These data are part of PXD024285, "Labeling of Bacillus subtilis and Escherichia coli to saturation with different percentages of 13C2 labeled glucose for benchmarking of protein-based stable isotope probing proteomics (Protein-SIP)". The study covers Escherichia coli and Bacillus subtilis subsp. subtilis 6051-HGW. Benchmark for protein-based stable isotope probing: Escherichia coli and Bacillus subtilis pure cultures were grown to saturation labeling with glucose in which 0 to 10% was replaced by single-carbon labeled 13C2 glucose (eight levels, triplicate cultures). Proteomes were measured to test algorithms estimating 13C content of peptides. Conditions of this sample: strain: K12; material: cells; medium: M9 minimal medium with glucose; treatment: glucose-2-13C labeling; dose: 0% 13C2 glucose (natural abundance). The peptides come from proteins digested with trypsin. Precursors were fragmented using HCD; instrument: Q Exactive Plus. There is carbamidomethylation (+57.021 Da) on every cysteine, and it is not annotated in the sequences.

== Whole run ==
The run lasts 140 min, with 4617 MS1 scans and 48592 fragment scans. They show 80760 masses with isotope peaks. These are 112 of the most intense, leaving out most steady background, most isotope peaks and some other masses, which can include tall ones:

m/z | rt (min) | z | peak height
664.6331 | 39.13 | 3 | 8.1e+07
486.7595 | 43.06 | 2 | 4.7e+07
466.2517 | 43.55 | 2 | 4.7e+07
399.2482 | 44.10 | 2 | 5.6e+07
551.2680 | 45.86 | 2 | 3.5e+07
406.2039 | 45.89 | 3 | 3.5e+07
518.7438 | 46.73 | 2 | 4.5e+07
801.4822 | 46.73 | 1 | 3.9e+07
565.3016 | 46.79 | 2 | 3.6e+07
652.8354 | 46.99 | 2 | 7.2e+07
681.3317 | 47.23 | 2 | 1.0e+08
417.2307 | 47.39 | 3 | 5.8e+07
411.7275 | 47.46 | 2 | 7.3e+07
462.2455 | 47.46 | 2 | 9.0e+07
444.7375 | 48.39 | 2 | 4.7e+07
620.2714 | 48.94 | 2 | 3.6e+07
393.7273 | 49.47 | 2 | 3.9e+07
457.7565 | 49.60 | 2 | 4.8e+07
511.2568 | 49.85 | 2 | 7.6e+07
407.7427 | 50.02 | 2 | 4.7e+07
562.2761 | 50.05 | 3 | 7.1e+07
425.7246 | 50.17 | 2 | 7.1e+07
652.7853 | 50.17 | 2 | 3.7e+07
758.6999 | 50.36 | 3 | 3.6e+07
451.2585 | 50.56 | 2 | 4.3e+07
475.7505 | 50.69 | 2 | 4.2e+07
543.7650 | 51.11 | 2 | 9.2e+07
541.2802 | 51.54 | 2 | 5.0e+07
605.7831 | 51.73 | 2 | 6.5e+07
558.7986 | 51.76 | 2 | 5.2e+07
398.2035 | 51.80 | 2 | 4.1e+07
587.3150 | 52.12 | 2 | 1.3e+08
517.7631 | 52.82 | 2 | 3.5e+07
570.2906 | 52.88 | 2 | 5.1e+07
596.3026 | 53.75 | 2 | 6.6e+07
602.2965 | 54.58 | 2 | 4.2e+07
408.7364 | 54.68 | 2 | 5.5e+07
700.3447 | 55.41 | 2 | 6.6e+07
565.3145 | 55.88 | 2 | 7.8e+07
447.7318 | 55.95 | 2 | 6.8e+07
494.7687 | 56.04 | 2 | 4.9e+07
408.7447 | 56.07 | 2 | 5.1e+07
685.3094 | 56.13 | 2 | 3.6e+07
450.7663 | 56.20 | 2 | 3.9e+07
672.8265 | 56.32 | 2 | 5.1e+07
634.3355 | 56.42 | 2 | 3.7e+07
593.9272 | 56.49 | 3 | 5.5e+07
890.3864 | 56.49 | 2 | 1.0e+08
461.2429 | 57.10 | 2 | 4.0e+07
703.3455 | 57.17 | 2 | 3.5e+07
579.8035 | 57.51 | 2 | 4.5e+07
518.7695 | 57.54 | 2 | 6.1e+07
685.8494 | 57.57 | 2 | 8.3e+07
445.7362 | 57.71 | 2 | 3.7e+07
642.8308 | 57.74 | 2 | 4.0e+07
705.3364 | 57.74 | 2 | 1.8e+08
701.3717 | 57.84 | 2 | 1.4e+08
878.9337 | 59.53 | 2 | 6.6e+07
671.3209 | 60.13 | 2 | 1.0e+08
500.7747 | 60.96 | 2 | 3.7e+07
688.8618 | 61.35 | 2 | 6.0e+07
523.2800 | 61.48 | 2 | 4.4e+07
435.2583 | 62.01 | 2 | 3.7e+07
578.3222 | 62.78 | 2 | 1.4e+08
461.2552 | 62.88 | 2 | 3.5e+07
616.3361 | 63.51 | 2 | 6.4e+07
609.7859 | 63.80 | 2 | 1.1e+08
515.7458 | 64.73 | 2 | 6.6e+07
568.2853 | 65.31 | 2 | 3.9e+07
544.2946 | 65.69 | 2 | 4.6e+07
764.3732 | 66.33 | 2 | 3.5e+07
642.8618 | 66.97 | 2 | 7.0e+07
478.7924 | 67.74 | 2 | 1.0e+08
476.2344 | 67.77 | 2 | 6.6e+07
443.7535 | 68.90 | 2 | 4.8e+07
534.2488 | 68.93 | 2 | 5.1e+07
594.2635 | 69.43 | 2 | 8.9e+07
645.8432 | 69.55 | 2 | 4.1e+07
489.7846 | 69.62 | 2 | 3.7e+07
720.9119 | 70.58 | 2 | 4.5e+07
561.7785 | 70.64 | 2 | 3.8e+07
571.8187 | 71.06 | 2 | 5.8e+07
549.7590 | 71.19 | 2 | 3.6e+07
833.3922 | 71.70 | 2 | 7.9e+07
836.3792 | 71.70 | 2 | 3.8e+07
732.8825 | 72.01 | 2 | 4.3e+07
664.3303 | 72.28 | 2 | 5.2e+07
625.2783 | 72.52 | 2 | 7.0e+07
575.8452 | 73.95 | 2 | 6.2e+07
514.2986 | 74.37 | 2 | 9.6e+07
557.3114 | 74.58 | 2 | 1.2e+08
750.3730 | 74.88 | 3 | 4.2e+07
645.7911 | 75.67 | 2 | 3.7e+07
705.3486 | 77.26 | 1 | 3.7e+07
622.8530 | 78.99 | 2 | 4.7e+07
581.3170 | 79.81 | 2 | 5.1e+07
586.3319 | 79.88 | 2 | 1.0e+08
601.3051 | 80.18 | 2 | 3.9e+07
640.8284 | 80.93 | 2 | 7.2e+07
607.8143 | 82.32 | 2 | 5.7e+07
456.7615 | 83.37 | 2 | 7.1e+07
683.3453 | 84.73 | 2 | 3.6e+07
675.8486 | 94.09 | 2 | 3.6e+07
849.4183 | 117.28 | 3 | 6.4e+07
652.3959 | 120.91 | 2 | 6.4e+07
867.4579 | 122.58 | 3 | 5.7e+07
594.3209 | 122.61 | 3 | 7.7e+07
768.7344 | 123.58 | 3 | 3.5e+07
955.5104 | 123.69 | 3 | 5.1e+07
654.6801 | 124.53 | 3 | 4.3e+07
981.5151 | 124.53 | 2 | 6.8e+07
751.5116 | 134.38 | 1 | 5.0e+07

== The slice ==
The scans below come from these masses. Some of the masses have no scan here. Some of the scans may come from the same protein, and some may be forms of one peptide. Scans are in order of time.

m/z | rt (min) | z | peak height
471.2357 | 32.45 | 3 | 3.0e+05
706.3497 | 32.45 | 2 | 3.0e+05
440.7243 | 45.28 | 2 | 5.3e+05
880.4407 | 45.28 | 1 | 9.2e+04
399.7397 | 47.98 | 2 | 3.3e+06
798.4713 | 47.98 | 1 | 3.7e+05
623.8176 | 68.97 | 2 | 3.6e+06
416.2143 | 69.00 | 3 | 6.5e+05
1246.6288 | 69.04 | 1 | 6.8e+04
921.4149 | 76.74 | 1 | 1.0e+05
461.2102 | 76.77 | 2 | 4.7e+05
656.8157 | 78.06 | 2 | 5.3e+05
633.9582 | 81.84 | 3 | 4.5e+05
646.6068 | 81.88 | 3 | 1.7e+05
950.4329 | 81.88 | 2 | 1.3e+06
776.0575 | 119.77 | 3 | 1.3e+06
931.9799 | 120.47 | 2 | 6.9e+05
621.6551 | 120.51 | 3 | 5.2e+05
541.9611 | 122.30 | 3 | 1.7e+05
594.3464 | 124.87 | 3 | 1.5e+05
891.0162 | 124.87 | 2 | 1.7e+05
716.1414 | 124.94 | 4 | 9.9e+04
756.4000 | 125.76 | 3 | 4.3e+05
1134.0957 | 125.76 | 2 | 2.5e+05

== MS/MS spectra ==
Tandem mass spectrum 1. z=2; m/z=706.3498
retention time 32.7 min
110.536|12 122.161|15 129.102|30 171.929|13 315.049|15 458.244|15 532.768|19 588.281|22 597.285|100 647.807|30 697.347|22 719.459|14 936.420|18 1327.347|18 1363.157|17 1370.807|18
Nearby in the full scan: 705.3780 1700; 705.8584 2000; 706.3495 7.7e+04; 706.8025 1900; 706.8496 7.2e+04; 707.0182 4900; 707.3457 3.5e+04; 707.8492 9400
Top hit: KAQHNENNKETV
Estimated confidence: fairly confident
Annotated peaks: b9(2+) (532.768), b10-18(2+) (588.281), b10(2+) (597.285), b11(2+) (647.807), precursor-18(2+) (697.347), b8 (936.420)

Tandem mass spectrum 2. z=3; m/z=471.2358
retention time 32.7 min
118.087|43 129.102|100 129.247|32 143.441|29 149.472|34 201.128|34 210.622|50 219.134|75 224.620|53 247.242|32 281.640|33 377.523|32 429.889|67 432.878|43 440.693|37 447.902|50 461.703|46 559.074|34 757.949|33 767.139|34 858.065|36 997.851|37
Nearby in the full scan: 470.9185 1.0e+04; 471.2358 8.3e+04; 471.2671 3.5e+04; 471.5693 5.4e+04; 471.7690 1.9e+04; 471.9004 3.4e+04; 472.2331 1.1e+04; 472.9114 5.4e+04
Top hit: KAQHNENNKETV
Estimated confidence: tentative
Annotated peaks: y1 (118.087), y2 (219.134), b4-17(2+) (224.620), b5-17(2+) (281.640)

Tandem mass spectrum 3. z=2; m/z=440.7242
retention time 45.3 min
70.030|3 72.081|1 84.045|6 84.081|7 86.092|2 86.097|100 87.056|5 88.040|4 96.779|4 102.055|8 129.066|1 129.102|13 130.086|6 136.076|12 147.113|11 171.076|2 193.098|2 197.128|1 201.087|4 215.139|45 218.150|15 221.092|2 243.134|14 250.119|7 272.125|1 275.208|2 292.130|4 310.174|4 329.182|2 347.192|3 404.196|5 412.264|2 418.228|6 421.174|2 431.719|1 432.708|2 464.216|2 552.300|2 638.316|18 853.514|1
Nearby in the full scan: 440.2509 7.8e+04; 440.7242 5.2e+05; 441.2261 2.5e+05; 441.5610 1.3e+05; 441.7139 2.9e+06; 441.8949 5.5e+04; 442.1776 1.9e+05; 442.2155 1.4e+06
Top hit: LEGYAEAK
Estimated confidence: confident
Annotated peaks: E-18 immonium (84.045), K-17 immonium (84.081), L/I immonium (86.097), E immonium (102.055), y1-18 (129.102), y1-17 (130.086), Y immonium (136.076), y1 (147.113), internal GY-28 (193.098), internal AE (201.087), a2 (215.139), y2 (218.150), internal GY (221.092), b2 (243.134), internal AEA (272.125), internal GYA (292.130), y3-18 (329.182), y3 (347.192), y4 (418.228), internal EGYA (421.174), precursor-18(2+) (431.719), y6 (638.316)

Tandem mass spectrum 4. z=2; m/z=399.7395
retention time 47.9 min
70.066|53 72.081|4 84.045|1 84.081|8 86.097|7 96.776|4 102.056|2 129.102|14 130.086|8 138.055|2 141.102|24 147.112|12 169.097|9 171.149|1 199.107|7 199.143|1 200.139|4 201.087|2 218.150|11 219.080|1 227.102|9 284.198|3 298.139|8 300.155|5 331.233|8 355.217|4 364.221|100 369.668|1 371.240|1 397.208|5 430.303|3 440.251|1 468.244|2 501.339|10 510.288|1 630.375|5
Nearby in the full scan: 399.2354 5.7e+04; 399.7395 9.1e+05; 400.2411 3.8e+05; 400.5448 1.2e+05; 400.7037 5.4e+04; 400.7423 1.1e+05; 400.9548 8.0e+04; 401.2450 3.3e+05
Top hit: APEAVIAK
Estimated confidence: confident
Annotated peaks: P immonium (70.066), V immonium (72.081), E-18 immonium (84.045), K-17 immonium (84.081), L/I immonium (86.097), E immonium (102.056), y1-18 (129.102), y1-17 (130.086), a2 (141.102), y1 (147.112), b2 (169.097), internal PE-28 (199.107), y2-18 (200.139), internal EA (201.087), y2 (218.150), internal PE (227.102), internal AVI (284.198), b3 (298.139), internal EAV (300.155), y3 (331.233), y7-18(2+) (355.217), y7(2+) (364.221), internal PEAV (397.208), y4 (430.303), a5 (440.251), b5 (468.244), y5 (501.339), internal PEAVI (510.288), y6 (630.375)

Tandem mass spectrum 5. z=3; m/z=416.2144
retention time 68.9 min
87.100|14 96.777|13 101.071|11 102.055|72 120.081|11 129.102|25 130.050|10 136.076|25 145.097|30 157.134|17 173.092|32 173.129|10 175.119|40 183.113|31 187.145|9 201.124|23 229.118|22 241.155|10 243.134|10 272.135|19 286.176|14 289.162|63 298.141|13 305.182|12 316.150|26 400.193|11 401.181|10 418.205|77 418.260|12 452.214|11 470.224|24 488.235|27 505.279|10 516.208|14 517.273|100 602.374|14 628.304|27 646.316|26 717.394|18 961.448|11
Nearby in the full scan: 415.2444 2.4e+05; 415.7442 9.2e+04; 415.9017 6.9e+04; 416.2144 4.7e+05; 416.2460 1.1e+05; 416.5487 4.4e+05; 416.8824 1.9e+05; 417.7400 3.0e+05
Top hit: TAISDLEVENR
Estimated confidence: confident
Annotated peaks: E immonium (102.055), a2 (145.097), b2 (173.092), internal IS-28 (173.129), y1 (175.119), internal IS-18 (183.113), internal IS (201.124), internal DL (229.118), internal LE (243.134), y2-17 (272.135), b3 (286.176), y2 (289.162), internal ISD-18 (298.141), internal ISD (316.150), y3-18 (400.193), y3-17 (401.181), y3 (418.205), b5-18 (470.224), b5 (488.235), y4 (517.273), y5-18 (628.304), y5 (646.316)

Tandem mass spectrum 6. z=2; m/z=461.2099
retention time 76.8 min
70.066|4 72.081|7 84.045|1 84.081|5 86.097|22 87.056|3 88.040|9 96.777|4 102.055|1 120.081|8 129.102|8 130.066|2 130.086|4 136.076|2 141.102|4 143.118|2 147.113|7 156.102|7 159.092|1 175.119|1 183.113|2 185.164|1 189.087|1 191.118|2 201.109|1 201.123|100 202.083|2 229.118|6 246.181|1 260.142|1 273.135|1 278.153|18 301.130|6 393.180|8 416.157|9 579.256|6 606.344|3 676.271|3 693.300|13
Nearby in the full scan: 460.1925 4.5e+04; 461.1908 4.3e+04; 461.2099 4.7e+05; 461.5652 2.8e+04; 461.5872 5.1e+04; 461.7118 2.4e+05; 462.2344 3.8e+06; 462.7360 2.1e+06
Top hit: DINWDMK
Estimated confidence: confident
Annotated peaks: K-17 immonium (84.081), L/I immonium (86.097), N immonium (87.056), a1 (88.040), y1-18 (129.102), y1-17 (130.086), y1 (147.113), W immonium (159.092), a2 (201.123), b2 (229.118), y2-18 (260.142), internal NW-28 (273.135), y2 (278.153), internal NW (301.130), y3 (393.180), internal NWD (416.157), y4 (579.256), y5-17 (676.271), y5 (693.300)

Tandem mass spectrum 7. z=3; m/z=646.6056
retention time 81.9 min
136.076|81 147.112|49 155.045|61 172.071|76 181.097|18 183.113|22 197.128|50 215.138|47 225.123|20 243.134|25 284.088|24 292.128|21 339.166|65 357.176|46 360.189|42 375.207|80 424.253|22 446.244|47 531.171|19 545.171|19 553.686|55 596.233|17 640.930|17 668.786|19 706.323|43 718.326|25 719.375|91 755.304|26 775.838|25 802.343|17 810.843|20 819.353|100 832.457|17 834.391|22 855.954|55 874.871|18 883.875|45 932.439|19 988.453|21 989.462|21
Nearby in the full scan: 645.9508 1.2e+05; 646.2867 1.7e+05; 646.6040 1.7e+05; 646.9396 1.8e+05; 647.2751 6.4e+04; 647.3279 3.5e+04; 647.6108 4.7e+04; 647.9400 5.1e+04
Top hit: GNESDVYSSEIPAEFQK with a calcium ion in place of two protons (+37.947 Da); the site is not settled
Estimated confidence: fairly confident
Annotated peaks: Y immonium (136.076), y1 (147.112), b2-17 (155.045), b2 (172.071), b3-17 (284.088), y6(2+) (360.189), precursor-17(3+) (640.930), y11(2+) (668.786), y12(2+) (718.326), y6 (719.375), y13(2+) (775.838), y14-17(2+) (810.843), y14(2+) (819.353), y7 (832.457), y15-18(2+) (874.871), y15(2+) (883.875)

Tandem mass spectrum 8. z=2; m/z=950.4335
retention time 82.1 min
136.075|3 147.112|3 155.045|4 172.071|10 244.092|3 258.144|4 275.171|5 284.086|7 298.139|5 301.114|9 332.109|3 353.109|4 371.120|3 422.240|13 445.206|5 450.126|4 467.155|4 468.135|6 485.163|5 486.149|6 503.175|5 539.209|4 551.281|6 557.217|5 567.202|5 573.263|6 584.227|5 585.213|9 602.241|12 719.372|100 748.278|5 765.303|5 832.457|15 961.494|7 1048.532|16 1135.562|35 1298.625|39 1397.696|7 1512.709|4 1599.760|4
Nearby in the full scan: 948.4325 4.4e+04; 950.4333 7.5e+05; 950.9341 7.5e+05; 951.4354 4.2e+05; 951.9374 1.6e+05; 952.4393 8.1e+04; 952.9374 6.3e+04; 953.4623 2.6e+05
Compared with scan 7, this peptide measures about 37.94 Da lighter. The peaks in common include that scan's b2, y1, y6 and y7.
Top hit: GNESDVYSSEIPAEFQK
Estimated confidence: confident
Annotated peaks: Y immonium (136.075), y1 (147.112), b2-17 (155.045), b2 (172.071), internal NE (244.092), y2-17 (258.144), y2 (275.171), b3-17 (284.086), internal PAE (298.139), b3 (301.114), internal ESD (332.109), b4-17 (371.120), y3 (422.240), internal PAEF (445.206), b5-18 (485.163), b5-17 (486.149), b5 (503.175), y4 (551.281), internal PAEFQ (573.263), b6-18 (584.227), b6-17 (585.213), b6 (602.241), y6 (719.372), b7-17 (748.278), b7 (765.303), y7 (832.457), y8 (961.494), y9 (1048.532), y10 (1135.562), y11 (1298.625), y12 (1397.696), y13 (1512.709), y14 (1599.760)

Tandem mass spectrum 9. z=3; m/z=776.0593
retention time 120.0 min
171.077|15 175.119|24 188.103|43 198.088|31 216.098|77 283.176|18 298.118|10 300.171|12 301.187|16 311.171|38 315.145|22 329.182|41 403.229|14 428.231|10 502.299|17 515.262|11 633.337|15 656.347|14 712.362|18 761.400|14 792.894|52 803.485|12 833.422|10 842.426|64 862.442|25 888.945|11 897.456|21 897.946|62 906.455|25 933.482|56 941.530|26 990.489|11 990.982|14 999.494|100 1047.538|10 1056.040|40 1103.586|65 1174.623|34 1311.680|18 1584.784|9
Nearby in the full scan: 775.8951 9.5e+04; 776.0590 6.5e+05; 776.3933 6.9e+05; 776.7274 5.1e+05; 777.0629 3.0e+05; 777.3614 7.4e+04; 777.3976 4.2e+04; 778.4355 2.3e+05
Top hit: NTLWQVGTDHAGIATQMVVER
Estimated confidence: confident
Annotated peaks: y1 (175.119), a2 (188.103), b2-18 (198.088), b2 (216.098), internal LW (300.171), a3 (301.187), b3-18 (311.171), internal WQ (315.145), b3 (329.182), y3 (403.229), internal LWQ (428.231), y4 (502.299), b4 (515.262), y5 (633.337), y12(2+) (656.347), y6 (761.400), y15(2+) (792.894), y16-18(2+) (833.422), y16(2+) (842.426), y7 (862.442), y17-18(2+) (897.456), y17-17(2+) (897.946), y17(2+) (906.455), y8 (933.482), y18-18(2+) (990.489), y18-17(2+) (990.982), y18(2+) (999.494), y19(2+) (1056.040), y10 (1103.586), y11 (1174.623), y12 (1311.680), y15 (1584.784)

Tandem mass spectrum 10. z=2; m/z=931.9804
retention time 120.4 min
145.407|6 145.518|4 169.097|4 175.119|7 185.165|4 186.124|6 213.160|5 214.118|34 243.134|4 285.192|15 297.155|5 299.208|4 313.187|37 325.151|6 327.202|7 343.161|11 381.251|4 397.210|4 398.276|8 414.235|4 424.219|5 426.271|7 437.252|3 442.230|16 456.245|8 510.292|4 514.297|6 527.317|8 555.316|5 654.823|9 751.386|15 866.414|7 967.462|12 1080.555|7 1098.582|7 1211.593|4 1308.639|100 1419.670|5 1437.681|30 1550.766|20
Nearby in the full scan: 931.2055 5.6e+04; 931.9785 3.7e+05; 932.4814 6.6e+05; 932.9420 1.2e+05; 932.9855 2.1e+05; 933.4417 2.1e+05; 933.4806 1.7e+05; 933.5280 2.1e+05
Top hit: GGVVIEPMLTDQWYVR
Estimated confidence: confident
Annotated peaks: y1 (175.119), internal VI-28 (185.165), a3 (186.124), internal VI (213.160), b3 (214.118), internal IE (243.134), a4 (285.192), b4 (313.187), a5 (398.276), b5 (426.271), y3 (437.252), a6 (527.317), b6 (555.316), y10(2+) (654.823), y5 (751.386), y6 (866.414), y7 (967.462), y8 (1080.555), y9 (1211.593), y10 (1308.639), y11-18 (1419.670), y11 (1437.681), y12 (1550.766)

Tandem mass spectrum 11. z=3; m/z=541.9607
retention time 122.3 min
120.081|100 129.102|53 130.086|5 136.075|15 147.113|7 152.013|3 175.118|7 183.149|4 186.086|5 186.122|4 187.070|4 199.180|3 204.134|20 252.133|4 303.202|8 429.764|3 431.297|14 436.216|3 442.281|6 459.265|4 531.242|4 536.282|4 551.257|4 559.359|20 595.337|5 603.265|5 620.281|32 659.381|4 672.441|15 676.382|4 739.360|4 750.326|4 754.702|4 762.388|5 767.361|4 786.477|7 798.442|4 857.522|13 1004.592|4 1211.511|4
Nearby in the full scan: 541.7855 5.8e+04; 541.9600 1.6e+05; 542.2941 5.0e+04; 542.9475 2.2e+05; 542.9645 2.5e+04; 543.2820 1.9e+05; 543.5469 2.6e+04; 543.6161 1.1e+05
Top hit: unknown

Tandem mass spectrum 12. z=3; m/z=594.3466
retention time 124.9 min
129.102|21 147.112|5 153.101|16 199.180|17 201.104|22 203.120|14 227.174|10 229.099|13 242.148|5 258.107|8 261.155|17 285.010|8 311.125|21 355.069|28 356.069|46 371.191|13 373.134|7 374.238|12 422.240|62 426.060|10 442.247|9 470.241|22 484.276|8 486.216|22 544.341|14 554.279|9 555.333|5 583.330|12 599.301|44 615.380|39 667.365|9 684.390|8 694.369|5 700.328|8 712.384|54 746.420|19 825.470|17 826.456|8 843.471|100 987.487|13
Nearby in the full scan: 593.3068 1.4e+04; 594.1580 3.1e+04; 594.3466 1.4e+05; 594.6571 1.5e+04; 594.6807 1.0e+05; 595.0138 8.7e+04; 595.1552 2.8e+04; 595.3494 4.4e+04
Top hit: IIDGAELLIPMAGLINK
Estimated confidence: confident
Annotated peaks: y1-18 (129.102), y1 (147.112), a2 (199.180), internal PM-28 (201.104), b2 (227.174), internal PM (229.099), internal AGL (242.148), internal GAE (258.107), y2 (261.155), internal GAEL (371.191), internal DGAE (373.134), y3 (374.238), y8(2+) (422.240), internal PMAGL (470.241), y5 (544.341), b6 (599.301), y6 (615.380), a7 (684.390), b7-18 (694.369), b7 (712.384), y7 (746.420), b8 (825.470), y8 (843.471)

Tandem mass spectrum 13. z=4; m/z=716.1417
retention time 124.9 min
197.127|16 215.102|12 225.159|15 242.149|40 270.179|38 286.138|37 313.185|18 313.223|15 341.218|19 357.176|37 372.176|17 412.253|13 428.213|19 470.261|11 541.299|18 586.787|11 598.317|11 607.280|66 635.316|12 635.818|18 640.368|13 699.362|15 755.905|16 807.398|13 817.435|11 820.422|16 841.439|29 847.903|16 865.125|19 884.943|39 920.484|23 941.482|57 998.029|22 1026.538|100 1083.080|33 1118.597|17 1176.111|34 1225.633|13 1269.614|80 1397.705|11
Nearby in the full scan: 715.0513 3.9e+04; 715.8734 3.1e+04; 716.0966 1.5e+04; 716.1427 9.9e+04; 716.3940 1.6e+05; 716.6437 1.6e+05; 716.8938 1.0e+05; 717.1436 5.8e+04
Top hit: AVVAAVDALGLLEEIKPHDLTVPYGDR
Estimated confidence: confident
Annotated peaks: internal VP (197.127), internal VD (215.102), internal VAA (242.149), b3 (270.179), internal AVD (286.138), a4 (313.223), b4 (341.218), internal AAVD (357.176), internal LEE (372.176), b5 (412.253), y10(2+) (586.787), y5 (607.280), y11(2+) (635.316), y11(2+) M+1 (635.818), y12(2+) (699.362), y13(2+) (755.905), y7 (807.398), y22(3+) (817.435), y14(2+) (820.422), y15(2+) (884.943), y8 (920.484), y16(2+) (941.482), y17(2+) (998.029), y18(2+) (1026.538), y19(2+) (1083.080), y20(2+) (1118.597), y21(2+) (1176.111), y22(2+) (1225.633), y11 (1269.614), y12 (1397.705)

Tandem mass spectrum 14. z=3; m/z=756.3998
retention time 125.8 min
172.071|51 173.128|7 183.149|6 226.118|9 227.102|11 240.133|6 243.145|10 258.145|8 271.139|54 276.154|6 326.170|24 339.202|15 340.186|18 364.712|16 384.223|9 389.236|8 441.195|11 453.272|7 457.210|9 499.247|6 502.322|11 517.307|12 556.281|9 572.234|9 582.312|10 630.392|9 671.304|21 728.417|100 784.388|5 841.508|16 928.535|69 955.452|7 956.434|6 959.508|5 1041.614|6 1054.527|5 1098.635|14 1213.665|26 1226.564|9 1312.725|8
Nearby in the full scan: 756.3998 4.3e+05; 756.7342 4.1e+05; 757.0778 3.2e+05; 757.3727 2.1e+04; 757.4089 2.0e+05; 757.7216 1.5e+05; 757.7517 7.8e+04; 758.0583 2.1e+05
Top hit: GNVIDPLDMVDGISLPELLEK
Estimated confidence: confident
Annotated peaks: b2 (172.071), internal PE (227.102), a3 (243.145), y2-18 (258.145), b3 (271.139), y2 (276.154), internal IDP (326.170), internal LPE (340.186), y6(2+) (364.712), b4 (384.223), y3 (389.236), internal DPLD (441.195), internal LPEL (453.272), internal PLDM (457.210), b5 (499.247), y4 (502.322), internal PLDMV (556.281), internal PELLE (582.312), internal PLDMVD (671.304), y6 (728.417), y7 (841.508), y8 (928.535), b9 (955.452), y9 (1041.614), b10 (1054.527), y10 (1098.635), y11 (1213.665), b12 (1226.564), y12 (1312.725)

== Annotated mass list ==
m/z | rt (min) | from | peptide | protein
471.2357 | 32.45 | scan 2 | KAQHNENNKETV (uncertain) | leuA, if the peptide is right
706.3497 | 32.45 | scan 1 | KAQHNENNKETV | leuA
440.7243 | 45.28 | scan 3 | LEGYAEAK | valS
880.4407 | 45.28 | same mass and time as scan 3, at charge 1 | LEGYAEAK | valS
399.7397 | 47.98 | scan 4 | APEAVIAK | valS
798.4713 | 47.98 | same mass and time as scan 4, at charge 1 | APEAVIAK | valS
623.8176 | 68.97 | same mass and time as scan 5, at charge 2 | TAISDLEVENR | valS
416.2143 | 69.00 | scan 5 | TAISDLEVENR | valS
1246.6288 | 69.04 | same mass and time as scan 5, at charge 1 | TAISDLEVENR | valS
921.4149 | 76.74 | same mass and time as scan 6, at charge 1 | DINWDMK | valS
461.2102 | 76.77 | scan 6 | DINWDMK | valS
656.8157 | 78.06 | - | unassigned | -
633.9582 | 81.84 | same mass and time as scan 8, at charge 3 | GNESDVYSSEIPAEFQK | valS
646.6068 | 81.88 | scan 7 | GNESDVYSSEIPAEFQK plus a calcium ion in place of two protons (+37.947 Da), site not determined | valS
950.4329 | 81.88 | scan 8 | GNESDVYSSEIPAEFQK | valS
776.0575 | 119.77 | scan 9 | NTLWQVGTDHAGIATQMVVER | valS
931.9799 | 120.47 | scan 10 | GGVVIEPMLTDQWYVR | valS
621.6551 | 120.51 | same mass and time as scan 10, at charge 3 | GGVVIEPMLTDQWYVR | valS
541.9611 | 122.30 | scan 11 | unassigned | -
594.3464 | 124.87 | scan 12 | IIDGAELLIPMAGLINK | valS
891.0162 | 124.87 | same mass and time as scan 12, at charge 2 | IIDGAELLIPMAGLINK | valS
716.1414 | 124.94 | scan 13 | AVVAAVDALGLLEEIKPHDLTVPYGDR | valS
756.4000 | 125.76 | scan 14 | GNVIDPLDMVDGISLPELLEK | valS
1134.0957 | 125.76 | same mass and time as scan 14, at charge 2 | GNVIDPLDMVDGISLPELLEK | valS

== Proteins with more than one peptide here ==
- Scans 3, 4, 5, 6, 7, 8, 9, 10, 12, 13 and 14: 10 peptides of Valine--tRNA ligase (valS, Q8XCB3). These scans cover residues 72-92, 181-191, 318-334, 343-385, 560-580, 627-633, 869-885, 919-926 and 931-938 of its 951 residues.